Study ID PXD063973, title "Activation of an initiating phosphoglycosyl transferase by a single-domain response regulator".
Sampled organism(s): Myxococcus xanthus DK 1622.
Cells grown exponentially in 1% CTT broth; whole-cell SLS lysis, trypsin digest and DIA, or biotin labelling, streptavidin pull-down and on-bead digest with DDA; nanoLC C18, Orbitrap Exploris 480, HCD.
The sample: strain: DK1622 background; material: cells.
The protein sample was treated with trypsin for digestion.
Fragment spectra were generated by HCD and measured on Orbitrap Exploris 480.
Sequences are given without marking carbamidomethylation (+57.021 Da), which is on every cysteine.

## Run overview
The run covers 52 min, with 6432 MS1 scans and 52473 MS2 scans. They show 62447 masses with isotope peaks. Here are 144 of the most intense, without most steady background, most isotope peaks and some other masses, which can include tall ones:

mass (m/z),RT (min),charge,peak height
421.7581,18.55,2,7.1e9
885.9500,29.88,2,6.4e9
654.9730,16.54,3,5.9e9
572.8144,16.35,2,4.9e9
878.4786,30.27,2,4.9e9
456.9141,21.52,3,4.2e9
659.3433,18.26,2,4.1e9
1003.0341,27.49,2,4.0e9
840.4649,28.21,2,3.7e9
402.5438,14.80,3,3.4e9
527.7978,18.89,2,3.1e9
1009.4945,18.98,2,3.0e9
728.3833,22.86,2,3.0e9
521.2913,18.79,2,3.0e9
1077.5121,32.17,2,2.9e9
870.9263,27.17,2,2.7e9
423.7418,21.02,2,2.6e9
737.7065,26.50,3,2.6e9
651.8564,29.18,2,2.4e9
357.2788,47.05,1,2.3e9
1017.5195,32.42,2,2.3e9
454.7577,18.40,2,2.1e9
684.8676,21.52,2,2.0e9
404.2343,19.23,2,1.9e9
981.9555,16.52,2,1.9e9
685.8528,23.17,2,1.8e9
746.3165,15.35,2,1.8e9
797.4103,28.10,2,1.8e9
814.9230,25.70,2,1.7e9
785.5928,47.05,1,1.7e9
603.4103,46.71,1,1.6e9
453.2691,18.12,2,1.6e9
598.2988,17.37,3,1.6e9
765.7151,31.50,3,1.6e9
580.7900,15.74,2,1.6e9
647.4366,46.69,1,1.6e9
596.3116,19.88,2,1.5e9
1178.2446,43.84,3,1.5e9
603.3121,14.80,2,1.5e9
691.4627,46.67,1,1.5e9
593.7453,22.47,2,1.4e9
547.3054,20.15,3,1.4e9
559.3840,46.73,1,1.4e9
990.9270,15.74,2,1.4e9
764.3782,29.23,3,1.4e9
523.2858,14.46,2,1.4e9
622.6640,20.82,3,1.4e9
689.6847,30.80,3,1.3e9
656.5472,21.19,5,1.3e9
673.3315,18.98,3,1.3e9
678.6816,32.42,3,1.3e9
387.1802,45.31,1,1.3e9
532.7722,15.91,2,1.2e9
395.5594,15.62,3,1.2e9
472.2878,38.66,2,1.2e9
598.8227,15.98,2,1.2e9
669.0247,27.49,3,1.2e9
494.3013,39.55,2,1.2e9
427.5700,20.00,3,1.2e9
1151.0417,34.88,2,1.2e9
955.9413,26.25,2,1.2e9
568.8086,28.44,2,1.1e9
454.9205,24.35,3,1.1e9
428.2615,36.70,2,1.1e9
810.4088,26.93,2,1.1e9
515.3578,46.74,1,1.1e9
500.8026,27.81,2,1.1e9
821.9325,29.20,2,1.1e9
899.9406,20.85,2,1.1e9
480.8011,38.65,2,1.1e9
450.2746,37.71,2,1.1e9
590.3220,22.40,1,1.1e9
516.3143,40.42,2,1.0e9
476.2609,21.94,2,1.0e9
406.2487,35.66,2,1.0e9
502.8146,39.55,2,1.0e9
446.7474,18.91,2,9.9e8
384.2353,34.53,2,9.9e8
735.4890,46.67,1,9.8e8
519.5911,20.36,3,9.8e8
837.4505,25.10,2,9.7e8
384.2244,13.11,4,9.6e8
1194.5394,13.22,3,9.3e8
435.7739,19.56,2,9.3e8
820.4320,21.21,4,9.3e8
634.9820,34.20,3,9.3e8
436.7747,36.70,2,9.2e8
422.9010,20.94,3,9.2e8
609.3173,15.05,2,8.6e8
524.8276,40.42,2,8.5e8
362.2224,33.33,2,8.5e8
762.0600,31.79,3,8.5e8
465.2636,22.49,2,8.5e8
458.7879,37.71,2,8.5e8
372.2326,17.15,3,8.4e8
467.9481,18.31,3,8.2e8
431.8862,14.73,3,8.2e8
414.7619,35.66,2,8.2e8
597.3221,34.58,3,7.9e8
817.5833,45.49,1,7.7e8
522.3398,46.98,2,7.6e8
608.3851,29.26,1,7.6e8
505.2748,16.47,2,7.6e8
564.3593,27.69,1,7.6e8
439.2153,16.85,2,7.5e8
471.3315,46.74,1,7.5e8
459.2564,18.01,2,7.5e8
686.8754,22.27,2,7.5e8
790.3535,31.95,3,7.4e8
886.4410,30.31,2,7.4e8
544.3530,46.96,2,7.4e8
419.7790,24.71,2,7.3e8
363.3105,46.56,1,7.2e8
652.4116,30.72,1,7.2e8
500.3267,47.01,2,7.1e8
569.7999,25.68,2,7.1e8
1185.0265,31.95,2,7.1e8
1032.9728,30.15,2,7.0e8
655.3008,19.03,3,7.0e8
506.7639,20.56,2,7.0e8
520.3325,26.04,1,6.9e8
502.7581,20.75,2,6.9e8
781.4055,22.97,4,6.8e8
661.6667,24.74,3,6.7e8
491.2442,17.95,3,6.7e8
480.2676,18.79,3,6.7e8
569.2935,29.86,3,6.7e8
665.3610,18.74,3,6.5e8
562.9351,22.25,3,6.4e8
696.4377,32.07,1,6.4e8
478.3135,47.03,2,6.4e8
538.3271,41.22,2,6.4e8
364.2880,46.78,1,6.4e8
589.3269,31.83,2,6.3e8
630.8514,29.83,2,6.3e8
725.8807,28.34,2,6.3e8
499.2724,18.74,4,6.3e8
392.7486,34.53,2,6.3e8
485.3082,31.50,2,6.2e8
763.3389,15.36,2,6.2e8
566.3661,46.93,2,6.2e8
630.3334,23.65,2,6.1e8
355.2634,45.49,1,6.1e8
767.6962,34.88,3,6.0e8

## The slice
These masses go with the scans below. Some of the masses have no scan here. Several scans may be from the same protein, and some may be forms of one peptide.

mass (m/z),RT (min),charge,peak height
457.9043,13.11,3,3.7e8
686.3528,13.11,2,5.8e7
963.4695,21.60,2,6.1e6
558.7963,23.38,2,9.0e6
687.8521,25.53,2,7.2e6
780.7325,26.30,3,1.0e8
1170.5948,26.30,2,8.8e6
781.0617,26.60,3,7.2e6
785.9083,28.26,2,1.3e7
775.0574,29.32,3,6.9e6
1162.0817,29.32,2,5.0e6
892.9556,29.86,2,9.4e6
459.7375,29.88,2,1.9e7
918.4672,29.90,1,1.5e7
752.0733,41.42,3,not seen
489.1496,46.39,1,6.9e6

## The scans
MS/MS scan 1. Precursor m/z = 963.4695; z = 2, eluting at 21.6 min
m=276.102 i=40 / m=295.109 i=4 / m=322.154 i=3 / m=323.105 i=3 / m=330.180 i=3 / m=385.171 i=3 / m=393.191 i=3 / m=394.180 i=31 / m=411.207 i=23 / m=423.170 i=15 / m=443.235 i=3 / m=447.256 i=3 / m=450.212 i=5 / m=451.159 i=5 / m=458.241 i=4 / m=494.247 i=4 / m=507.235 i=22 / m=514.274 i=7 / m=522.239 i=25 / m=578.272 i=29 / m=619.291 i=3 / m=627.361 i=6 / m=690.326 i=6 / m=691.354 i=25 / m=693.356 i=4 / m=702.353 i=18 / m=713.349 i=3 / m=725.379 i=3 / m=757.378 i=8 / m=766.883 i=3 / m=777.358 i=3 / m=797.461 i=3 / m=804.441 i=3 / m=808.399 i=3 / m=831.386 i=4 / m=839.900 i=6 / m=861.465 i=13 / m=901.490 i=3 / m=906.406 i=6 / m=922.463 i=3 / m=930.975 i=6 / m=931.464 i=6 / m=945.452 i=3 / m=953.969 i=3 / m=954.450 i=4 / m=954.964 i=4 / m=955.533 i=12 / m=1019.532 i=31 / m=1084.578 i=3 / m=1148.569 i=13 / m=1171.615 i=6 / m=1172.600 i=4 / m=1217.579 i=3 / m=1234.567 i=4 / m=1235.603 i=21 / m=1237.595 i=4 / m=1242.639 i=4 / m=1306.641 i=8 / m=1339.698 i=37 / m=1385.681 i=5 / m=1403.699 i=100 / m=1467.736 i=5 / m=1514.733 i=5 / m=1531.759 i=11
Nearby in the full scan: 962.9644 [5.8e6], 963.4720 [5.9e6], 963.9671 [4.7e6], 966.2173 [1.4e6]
Peak identities: -
Peptide candidates: none found

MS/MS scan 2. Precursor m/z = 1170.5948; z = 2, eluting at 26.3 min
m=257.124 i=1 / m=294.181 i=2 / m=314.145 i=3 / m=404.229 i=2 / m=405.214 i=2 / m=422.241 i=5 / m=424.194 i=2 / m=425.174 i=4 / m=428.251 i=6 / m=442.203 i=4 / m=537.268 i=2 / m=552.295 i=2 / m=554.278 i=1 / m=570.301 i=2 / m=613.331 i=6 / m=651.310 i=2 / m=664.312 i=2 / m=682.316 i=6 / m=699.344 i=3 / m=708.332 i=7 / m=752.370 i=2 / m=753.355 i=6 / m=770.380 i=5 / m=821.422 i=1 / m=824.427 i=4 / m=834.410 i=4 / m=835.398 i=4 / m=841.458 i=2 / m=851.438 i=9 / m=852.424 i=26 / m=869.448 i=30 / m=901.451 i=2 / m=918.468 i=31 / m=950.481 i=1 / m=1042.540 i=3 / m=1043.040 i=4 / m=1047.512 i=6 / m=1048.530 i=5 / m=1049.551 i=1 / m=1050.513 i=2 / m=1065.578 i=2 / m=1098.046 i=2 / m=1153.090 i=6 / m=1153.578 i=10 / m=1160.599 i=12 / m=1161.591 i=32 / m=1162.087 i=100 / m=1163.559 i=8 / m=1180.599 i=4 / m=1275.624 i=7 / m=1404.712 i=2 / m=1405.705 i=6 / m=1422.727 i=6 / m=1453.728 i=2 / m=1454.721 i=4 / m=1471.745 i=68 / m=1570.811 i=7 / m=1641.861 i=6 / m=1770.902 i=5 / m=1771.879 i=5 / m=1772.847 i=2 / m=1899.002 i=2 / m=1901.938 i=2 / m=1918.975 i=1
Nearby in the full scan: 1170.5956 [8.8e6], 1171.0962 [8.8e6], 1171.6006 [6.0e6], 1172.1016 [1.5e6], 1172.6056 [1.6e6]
Peak identities: 257.124 b2, 294.181 y2, 314.145 b3, 404.229 y3-H2O, 405.214 y3-NH3, 422.241 y3, 424.194 b4-H2O, 425.174 b4-NH3, 428.251 int(KEAV), 442.203 b4, 537.268 y4, 552.295 b5-H2O, 570.301 b5, 651.310 y5, 682.316 b6-NH3, 699.344 b6, 708.332 y6, 752.370 b7-H2O, 753.355 b7-NH3, 770.380 b7, 821.422 y7, 841.458 a8, 851.438 b8-H2O, 852.424 b8-NH3, 869.448 b8, 901.451 y8-NH3, 918.468 y8, 1042.540 y19++, 1043.040 y19++ 13C, 1047.512 y9, 1065.578 b10, 1098.046 y20-NH3++, 1160.599 y10, 1161.591 prec-H2O++, 1162.087 prec-NH3++, 1180.599 b11, 1275.624 y11, 1404.712 b13-H2O, 1405.705 b13-NH3, 1422.727 b13, 1453.728 y13-H2O, 1454.721 y13-NH3, 1471.745 y13, 1570.811 y14, 1641.861 y15, 1770.902 y16, 1899.002 y17, 1901.938 b18-NH3
Peptide candidates: {"QQGQKEAVPVDLEPLGNDQFK": "99%"}
From: Biotin/lipoic acid binding domain protein (MXAN_1110, Q1DDA3)

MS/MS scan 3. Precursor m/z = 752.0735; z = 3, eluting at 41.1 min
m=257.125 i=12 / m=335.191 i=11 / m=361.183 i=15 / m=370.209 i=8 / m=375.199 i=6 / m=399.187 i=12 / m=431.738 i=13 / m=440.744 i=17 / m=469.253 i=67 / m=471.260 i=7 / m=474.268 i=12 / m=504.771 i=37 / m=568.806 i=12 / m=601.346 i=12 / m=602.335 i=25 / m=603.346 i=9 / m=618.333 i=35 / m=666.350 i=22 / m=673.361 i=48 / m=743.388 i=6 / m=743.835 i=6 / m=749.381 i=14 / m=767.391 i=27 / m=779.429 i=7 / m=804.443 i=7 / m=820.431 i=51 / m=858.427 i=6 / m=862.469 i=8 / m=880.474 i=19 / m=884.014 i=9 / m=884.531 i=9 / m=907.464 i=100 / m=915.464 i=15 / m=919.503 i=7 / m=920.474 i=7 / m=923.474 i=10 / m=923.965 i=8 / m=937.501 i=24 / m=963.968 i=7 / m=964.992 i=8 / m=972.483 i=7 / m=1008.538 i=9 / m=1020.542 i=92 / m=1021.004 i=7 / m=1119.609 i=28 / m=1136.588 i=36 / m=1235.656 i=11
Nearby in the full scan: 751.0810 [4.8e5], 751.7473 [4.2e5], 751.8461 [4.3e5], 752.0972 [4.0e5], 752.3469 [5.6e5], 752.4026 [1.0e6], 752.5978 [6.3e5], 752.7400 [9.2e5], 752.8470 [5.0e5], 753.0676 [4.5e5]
Peak identities: -
Peptide candidates: unknown

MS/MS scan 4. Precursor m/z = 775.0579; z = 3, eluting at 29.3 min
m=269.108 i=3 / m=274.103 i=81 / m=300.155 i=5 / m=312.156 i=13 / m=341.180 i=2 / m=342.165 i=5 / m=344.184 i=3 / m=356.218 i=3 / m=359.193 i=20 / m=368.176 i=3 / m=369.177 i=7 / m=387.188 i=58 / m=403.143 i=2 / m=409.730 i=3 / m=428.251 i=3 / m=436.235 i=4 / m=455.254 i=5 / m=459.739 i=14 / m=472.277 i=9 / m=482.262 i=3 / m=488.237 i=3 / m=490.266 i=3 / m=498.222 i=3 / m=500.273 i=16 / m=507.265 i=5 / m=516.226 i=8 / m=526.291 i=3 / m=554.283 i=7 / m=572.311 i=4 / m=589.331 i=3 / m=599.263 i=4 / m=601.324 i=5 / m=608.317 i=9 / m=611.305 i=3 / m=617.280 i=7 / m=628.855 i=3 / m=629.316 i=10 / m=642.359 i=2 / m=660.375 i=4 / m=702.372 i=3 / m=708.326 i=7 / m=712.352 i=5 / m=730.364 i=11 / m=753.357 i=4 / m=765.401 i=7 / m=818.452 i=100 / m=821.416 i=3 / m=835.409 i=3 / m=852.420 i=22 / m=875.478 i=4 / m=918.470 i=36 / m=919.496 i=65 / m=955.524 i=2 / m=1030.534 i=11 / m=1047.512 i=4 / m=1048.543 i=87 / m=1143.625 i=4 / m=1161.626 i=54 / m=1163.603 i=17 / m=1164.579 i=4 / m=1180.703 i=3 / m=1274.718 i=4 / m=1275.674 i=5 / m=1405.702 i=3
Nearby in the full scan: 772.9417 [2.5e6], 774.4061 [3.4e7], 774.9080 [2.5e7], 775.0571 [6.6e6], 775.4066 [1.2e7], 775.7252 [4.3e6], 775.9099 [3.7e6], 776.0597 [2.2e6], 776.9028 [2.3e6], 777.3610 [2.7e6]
Against scan 2, this peptide measures about 17.02 Da lighter. Recurring here: scan 2's y6, y7, y8 and y9. Shifted by that mass: scan 2's b7 to 753.357, b8 to 852.420, b10 to 1048.543, b13 to 1405.702.
Peak identities: 300.155 int(EAV), 312.156 int(PVD), 368.176 b7-H2O++, 428.251 int(KEAV), 459.739 y8++, 554.283 int(PVDLE), 629.316 y11-H2O++, 708.326 y6, 753.357 b7, 821.416 y7, 852.420 b8, 918.470 y8, 1030.534 b10-H2O, 1047.512 y9, 1048.543 b10, 1405.702 b13
Peptide candidates: {"(pyro)-QQGQKEAVPVDLEPLGNDQFK": "85%"}
From: Biotin/lipoic acid binding domain protein (MXAN_1110, Q1DDA3)

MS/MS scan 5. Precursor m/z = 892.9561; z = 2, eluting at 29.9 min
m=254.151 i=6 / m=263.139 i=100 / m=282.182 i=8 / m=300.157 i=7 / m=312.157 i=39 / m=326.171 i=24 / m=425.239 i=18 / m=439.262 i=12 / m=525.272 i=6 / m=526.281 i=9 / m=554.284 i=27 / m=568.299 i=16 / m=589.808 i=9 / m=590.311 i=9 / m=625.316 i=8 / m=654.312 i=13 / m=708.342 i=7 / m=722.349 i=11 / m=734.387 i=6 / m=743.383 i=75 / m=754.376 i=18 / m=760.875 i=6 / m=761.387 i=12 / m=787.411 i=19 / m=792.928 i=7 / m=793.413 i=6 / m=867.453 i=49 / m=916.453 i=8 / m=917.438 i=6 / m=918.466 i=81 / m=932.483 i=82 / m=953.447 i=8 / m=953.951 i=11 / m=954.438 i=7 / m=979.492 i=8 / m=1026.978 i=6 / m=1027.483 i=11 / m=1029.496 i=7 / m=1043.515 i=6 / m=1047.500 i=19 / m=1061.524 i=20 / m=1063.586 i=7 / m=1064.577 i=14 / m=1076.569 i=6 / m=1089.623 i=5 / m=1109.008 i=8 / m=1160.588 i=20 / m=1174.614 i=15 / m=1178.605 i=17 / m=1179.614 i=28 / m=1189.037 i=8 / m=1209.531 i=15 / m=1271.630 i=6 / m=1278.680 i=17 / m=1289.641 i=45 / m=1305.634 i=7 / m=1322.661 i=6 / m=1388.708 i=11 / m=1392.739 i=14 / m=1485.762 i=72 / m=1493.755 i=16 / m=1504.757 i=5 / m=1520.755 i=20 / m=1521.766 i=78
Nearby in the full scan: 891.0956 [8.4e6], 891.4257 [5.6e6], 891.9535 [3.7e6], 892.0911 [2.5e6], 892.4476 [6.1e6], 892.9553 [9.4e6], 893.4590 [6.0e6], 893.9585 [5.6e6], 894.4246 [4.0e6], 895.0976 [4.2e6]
Peak identities: -
Peptide candidates: unknown

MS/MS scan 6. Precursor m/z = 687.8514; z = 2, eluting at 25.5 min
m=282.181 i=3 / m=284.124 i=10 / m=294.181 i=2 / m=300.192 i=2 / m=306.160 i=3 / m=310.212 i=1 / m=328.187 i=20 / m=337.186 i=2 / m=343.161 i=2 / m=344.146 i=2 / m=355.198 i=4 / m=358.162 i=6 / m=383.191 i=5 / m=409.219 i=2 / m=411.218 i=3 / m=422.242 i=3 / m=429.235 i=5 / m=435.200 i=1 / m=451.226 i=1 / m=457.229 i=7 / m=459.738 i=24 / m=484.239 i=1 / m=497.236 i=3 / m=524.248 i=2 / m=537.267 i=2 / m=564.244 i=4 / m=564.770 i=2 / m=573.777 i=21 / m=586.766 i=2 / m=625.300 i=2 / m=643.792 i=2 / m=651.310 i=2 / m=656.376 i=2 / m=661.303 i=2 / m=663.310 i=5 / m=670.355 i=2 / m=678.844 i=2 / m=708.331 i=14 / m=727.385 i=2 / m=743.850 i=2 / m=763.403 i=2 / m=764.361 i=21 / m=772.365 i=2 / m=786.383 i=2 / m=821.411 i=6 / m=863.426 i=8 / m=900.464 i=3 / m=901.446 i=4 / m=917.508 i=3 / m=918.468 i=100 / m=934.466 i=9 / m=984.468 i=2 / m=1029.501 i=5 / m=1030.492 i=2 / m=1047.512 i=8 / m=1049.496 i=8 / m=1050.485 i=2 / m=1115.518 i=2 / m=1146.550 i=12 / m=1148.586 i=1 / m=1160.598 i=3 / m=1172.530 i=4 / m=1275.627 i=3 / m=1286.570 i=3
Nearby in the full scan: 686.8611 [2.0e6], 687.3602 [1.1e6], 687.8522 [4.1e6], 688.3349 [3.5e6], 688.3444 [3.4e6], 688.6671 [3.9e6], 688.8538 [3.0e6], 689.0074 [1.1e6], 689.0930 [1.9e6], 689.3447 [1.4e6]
Against scan 2, this peptide measures about 965.49 Da lighter. Recurring here: scan 2's y4, y5, y6, y7, y8, y9, y10 and y11. Shifted by that mass: scan 2's b13 to 457.229 (b4 here).
Peak identities: 294.181 y2, 300.192 a3, 328.187 b3, 358.162 int(DLE), 422.242 y3, 429.235 a4, 451.226 y8-NH3++, 457.229 b4, 459.738 y8++, 497.236 int(PLGND), 537.267 y4, 651.310 y5, 678.844 prec-H2O++, 708.331 y6, 821.411 y7, 900.464 y8-H2O, 901.446 y8-NH3, 918.468 y8, 1029.501 y9-H2O, 1030.492 y9-NH3, 1047.512 y9, 1160.598 y10, 1275.627 y11
Peptide candidates: {"VDLEPLGNDQFK": "99%"}
From: Biotin/lipoic acid binding domain protein (MXAN_1110, Q1DDA3)

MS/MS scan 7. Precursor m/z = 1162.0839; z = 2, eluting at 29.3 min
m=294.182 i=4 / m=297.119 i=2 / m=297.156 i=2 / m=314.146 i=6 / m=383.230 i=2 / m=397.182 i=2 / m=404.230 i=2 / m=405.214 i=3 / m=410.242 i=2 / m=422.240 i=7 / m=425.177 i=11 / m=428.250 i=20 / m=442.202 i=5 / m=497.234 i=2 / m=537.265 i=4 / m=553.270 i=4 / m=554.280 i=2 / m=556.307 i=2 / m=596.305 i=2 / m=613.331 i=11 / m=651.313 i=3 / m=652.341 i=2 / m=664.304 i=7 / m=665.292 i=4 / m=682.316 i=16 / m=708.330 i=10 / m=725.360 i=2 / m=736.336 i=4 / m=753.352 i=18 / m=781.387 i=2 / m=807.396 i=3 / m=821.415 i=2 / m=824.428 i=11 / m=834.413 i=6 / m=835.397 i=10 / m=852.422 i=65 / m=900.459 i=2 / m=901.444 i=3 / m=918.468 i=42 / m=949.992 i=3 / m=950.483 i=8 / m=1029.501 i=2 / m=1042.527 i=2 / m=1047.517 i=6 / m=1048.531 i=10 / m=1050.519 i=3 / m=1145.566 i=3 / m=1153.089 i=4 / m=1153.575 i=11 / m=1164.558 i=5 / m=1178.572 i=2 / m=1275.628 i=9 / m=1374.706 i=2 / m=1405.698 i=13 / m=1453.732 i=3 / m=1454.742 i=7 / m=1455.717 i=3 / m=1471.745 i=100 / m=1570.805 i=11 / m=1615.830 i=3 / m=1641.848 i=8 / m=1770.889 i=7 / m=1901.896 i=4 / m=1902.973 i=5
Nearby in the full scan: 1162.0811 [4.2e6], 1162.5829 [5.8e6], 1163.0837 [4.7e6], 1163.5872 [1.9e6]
The same neutral mass as scan 4, in a different charge state and at about the same time. Shared peaks include scan 4's b7, b8, b10, b13, y6, y7, y8 and y9.
Peak identities: 294.182 y2, 297.119 b3, 314.146 int(QGQ), 397.182 a4, 404.230 y3-H2O, 405.214 y3-NH3, 422.240 y3, 425.177 b4, 428.250 int(KEAV), 497.234 int(PLGND), 537.265 y4, 553.270 b5, 554.280 int(PVDLE), 651.313 y5, 664.304 b6-H2O, 665.292 b6-NH3, 682.316 b6, 708.330 y6, 725.360 a7, 736.336 b7-NH3, 753.352 b7, 821.415 y7, 824.428 a8, 834.413 b8-H2O, 835.397 b8-NH3, 852.422 b8, 900.459 y8-H2O, 901.444 y8-NH3, 918.468 y8, 949.992 y17++, 1029.501 y9-H2O, 1042.527 y19++, 1047.517 y9, 1048.531 b10, 1145.566 b11-H2O, 1153.089 prec-H2O++, 1153.575 prec-NH3++, 1275.628 y11, 1374.706 y12, 1405.698 b13, 1453.732 y13-H2O, 1471.745 y13, 1570.805 y14, 1615.830 b15, 1641.848 y15, 1770.889 y16, 1901.896 b18
Peptide candidates: {"(pyro)-QQGQKEAVPVDLEPLGNDQFK": "99%"}
From: Biotin/lipoic acid binding domain protein (MXAN_1110, Q1DDA3)

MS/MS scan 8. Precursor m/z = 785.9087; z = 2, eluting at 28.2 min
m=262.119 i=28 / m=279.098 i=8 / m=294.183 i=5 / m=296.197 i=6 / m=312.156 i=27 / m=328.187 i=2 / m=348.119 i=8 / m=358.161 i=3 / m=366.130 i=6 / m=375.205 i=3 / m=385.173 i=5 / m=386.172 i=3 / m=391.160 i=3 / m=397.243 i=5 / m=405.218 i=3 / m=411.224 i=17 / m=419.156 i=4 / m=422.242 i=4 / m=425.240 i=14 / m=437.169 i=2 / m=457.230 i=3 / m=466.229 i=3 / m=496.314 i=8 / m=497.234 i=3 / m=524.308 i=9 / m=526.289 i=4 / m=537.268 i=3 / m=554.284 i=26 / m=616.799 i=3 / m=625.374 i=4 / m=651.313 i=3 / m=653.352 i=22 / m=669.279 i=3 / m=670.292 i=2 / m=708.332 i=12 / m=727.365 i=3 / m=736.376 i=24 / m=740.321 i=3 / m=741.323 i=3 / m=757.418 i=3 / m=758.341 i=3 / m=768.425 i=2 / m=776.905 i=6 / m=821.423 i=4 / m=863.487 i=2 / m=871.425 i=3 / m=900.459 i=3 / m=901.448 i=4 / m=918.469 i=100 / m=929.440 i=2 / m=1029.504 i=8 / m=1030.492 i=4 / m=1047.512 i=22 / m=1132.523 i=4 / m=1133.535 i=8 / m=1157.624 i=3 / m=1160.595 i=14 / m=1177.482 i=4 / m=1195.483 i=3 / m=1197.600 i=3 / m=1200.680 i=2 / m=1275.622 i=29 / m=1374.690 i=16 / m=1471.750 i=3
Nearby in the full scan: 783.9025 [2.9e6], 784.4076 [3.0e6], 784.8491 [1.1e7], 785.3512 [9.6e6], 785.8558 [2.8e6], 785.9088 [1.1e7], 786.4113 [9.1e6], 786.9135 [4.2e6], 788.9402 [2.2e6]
Compared with scan 6, this peptide measures about 196.11 Da heavier. Recurring here: that scan's y4, y5, y6, y7, y8, y9, y10 and y11. Shifted by that mass: that scan's b3 to 524.308 (b5 here), b4 to 653.352 (b6 here).
Peak identities: 294.183 y2, 296.197 b3, 312.156 int(PVD), 328.187 int(VDL), 358.161 int(DLE), 391.160 int(DQF), 405.218 y3-NH3, 411.224 b4, 422.242 y3, 425.240 int(PVDL), 457.230 int(VDLE), 496.314 a5, 497.234 int(PLGND), 524.308 b5, 537.268 y4, 554.284 int(PVDLE), 651.313 y5, 653.352 b6, 708.332 y6, 727.365 y13-H2O++, 736.376 y13++, 776.905 prec-H2O++, 821.423 y7, 863.487 b8, 900.459 y8-H2O, 901.448 y8-NH3, 918.469 y8, 1029.504 y9-H2O, 1030.492 y9-NH3, 1047.512 y9, 1160.595 y10, 1275.622 y11, 1374.690 y12, 1471.750 y13
Peptide candidates: {"VPVDLEPLGNDQFK": "99%"}
From: Biotin/lipoic acid binding domain protein (MXAN_1110, Q1DDA3)

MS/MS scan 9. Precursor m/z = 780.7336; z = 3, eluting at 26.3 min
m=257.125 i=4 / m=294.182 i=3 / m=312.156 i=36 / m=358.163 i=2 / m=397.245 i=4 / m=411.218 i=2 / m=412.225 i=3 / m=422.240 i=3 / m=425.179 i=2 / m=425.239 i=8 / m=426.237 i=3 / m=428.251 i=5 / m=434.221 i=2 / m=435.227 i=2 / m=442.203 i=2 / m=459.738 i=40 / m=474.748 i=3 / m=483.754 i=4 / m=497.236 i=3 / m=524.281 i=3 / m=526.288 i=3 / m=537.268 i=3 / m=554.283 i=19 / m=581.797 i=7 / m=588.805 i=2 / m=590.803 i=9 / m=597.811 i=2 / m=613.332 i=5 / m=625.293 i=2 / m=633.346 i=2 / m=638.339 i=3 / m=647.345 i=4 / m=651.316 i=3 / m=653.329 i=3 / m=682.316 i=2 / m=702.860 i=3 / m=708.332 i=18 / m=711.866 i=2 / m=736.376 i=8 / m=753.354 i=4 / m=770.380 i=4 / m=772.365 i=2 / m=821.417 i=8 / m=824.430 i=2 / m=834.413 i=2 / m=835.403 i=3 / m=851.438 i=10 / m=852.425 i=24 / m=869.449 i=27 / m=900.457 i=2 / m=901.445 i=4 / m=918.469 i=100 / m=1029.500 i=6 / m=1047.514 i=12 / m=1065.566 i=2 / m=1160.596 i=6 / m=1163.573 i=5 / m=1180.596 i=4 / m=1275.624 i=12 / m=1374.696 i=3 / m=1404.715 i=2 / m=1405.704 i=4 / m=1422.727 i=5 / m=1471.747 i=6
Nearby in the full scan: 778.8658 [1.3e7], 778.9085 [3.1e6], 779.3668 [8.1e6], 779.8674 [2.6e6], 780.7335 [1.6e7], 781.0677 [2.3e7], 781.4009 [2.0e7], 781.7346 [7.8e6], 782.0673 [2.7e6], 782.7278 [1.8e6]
The same neutral mass as scan 2, at another charge and at about the same time. Shared peaks include that scan's y5, y6, y7, y8, y9, y10, y11 and y13.
Peak identities: 257.125 b2, 294.182 y2, 312.156 int(PVD), 358.163 int(DLE), 422.240 y3, 425.179 b4-NH3, 425.239 int(PVDL), 428.251 int(KEAV), 435.227 b8++, 442.203 b4, 459.738 y8++, 474.748 b9-H2O++, 483.754 b9++, 497.236 int(PLGND), 524.281 b10-H2O++, 537.268 y4, 554.283 int(PVDLE), 581.797 b11-H2O++, 590.803 b11++, 625.293 int(PLGNDQ), 638.339 b12-H2O++, 647.345 b12++, 651.316 y5, 682.316 b6-NH3, 702.860 b13-H2O++, 708.332 y6, 711.866 b13++, 736.376 y13++, 753.354 b7-NH3, 770.380 b7, 821.417 y7, 851.438 b8-H2O, 852.425 b8-NH3, 869.449 b8, 900.457 y8-H2O, 901.445 y8-NH3, 918.469 y8, 1029.500 y9-H2O, 1047.514 y9, 1065.566 b10, 1160.596 y10, 1163.573 b11-NH3, 1180.596 b11, 1275.624 y11, 1374.696 y12, 1404.715 b13-H2O, 1405.704 b13-NH3, 1422.727 b13, 1471.747 y13
Peptide candidates: {"QQGQKEAVPVDLEPLGNDQFK": "99%"}
From: Biotin/lipoic acid binding domain protein (MXAN_1110, Q1DDA3)

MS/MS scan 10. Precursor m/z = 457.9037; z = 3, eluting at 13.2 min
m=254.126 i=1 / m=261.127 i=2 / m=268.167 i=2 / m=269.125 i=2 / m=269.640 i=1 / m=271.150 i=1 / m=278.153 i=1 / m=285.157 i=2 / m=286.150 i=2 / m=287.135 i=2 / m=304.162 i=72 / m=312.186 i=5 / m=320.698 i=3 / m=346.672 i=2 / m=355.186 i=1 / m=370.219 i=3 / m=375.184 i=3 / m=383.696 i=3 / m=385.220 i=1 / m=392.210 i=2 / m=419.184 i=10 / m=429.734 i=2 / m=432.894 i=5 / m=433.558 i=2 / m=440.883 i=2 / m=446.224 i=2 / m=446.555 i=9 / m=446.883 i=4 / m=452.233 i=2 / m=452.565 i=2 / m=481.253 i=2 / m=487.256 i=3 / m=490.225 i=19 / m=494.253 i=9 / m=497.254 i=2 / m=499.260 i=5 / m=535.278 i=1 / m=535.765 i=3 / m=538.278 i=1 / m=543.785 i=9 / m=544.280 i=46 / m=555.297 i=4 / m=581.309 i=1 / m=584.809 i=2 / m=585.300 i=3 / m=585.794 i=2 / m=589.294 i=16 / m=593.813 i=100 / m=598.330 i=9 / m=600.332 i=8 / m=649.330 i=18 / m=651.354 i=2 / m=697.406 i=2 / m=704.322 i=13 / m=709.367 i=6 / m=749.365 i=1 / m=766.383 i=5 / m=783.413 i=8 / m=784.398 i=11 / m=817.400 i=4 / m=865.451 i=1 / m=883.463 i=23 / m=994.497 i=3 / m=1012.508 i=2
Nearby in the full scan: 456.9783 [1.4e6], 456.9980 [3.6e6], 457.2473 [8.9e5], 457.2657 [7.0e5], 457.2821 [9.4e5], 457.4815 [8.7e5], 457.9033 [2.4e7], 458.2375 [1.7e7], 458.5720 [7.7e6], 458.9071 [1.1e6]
Peak identities: 269.640 b5-NH3++, 271.150 int(NR), 278.153 b5++, 285.157 b3, 286.150 y2-H2O, 287.135 y2-NH3, 304.162 y2, 370.219 int(VNR), 383.696 b7-NH3++, 385.220 int(RID), 392.210 b7++, 419.184 y3, 452.233 prec-NH3+++, 452.565 prec-NH3+++ 13C, 487.256 y8++, 490.225 y4, 499.260 int(NRID), 535.278 y9-H2O++, 535.765 y9-NH3++, 538.278 b5-NH3, 544.280 y9++, 555.297 b5, 584.809 y10-H2O++, 585.300 y10-NH3++, 589.294 y5, 593.813 y10++, 649.330 y11-NH3++, 651.354 b6-NH3, 704.322 y6, 766.383 b7-NH3, 783.413 b7, 817.400 y7, 865.451 b8-NH3
Peptide candidates: {"GQVNRIDVADER": "99%"}
From: Biotin/lipoic acid binding domain protein (MXAN_1110, Q1DDA3)

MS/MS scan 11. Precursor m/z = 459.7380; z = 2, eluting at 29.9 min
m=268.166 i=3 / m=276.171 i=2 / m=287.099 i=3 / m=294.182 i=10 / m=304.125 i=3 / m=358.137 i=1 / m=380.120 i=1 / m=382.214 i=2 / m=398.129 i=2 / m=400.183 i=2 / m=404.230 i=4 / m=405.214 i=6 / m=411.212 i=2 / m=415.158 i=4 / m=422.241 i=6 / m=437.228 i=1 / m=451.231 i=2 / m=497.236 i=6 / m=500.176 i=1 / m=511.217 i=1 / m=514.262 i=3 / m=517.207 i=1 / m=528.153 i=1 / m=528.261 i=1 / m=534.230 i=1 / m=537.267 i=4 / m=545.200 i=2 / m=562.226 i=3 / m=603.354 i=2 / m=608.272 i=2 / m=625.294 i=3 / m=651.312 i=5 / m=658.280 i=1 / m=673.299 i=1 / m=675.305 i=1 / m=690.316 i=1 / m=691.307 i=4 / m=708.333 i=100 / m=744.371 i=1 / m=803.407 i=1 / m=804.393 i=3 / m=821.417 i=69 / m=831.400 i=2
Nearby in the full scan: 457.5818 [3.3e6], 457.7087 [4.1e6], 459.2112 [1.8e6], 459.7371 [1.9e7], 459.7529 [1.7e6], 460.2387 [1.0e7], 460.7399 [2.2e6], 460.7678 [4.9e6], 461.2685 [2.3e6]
Against scan 6, this peptide measures about 456.23 Da lighter. Recurring here: scan 6's y2, y3, y4, y5, y6 and y7.
Peak identities: 268.166 b3, 276.171 y2-H2O, 287.099 int(GND), 294.182 y2, 358.137 int(NDQ), 382.214 b4, 400.183 int(LGND), 404.230 y3-H2O, 405.214 y3-NH3, 411.212 y7++, 415.158 int(GNDQ), 422.241 y3, 497.236 b5, 537.267 y4, 608.272 b6-NH3, 625.294 b6, 651.312 y5, 690.316 y6-H2O, 691.307 y6-NH3, 708.333 y6, 803.407 y7-H2O, 804.393 y7-NH3, 821.417 y7
Peptide candidates: {"PLGNDQFK": "99%"}
From: Biotin/lipoic acid binding domain protein (MXAN_1110, Q1DDA3)

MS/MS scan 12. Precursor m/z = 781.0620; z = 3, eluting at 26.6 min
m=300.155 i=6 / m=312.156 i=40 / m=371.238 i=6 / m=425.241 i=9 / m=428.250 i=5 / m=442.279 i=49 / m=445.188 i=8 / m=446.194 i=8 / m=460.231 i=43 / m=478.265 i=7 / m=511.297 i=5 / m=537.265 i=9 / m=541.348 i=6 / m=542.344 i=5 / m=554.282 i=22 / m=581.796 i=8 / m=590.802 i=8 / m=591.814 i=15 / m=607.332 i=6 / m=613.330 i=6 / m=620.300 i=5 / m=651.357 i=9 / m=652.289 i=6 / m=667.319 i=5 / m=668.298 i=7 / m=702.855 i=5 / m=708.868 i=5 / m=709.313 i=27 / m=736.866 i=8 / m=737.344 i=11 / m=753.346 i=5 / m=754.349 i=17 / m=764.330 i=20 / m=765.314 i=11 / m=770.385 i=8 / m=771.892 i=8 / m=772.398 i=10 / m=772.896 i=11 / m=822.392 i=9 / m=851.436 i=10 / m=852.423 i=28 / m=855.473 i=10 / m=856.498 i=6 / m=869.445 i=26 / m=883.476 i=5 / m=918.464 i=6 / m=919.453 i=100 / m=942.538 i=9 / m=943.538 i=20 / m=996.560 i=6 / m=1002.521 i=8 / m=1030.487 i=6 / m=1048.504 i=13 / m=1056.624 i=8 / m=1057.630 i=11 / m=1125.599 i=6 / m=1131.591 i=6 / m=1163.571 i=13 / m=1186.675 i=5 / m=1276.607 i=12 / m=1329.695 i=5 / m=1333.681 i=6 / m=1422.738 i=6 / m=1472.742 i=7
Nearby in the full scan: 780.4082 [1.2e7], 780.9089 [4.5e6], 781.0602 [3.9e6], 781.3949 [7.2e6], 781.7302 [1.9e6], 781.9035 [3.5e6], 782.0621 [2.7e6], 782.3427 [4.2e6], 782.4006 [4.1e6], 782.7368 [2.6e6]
Against scan 9, the neutral mass is about 0.99 Da heavier. Recurring here: scan 9's b7, b8, b11++, b13 and y4. Moved by the same mass, divided by the ion's charge: that scan's y5 to 652.289, y6 to 709.313, y7 to 822.392, y8 to 919.453, y8++ to 460.231.
Peak identities: 300.155 int(EAV), 312.156 int(PVD), 425.241 int(PVDL), 428.250 int(KEAV), 460.231 y8++, 537.265 y4, 554.282 int(PVDLE), 581.796 b11-H2O++, 590.802 b11++, 652.289 y5, 702.855 b13-H2O++, 709.313 y6, 736.866 y13++, 753.346 b7-NH3, 770.385 b7, 822.392 y7, 851.436 b8-H2O, 852.423 b8-NH3, 869.445 b8, 919.453 y8, 1030.487 y9-H2O, 1048.504 y9, 1163.571 b11-NH3, 1276.607 y11, 1422.738 b13, 1472.742 y13
Peptide candidates: {"QQGQKEAVPVDLEPLGN(deam)DQFK": "95%"}
From: Biotin/lipoic acid binding domain protein (MXAN_1110, Q1DDA3)

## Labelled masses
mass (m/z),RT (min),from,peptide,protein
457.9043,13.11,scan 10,GQVNRIDVADER,Biotin/lipoic acid binding domain protein (Q1DDA3)
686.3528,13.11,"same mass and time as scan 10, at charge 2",GQVNRIDVADER,Biotin/lipoic acid binding domain protein (Q1DDA3)
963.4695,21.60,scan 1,unknown,-
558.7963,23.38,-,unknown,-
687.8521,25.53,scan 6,VDLEPLGNDQFK,Biotin/lipoic acid binding domain protein (Q1DDA3)
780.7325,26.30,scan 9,QQGQKEAVPVDLEPLGNDQFK,Biotin/lipoic acid binding domain protein (Q1DDA3)
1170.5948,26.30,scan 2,QQGQKEAVPVDLEPLGNDQFK,Biotin/lipoic acid binding domain protein (Q1DDA3)
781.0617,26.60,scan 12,QQGQKEAVPVDLEPLGN(deam)DQFK,Biotin/lipoic acid binding domain protein (Q1DDA3)
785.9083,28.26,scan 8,VPVDLEPLGNDQFK,Biotin/lipoic acid binding domain protein (Q1DDA3)
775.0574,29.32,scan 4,(pyro)-QQGQKEAVPVDLEPLGNDQFK,Biotin/lipoic acid binding domain protein (Q1DDA3)
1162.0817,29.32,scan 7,(pyro)-QQGQKEAVPVDLEPLGNDQFK,Biotin/lipoic acid binding domain protein (Q1DDA3)
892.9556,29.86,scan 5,unknown,-
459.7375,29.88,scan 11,PLGNDQFK,Biotin/lipoic acid binding domain protein (Q1DDA3)
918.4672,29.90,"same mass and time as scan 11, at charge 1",PLGNDQFK,Biotin/lipoic acid binding domain protein (Q1DDA3)
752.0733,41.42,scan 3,unknown,-
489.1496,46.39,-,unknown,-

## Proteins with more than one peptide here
- Scans 2, 4, 6, 7, 8, 9, 10, 11 and 12: 5 peptides of Biotin/lipoic acid binding domain protein (MXAN_1110, Q1DDA3). These scans cover residues 7-27 and 73-84 of its 169 residues.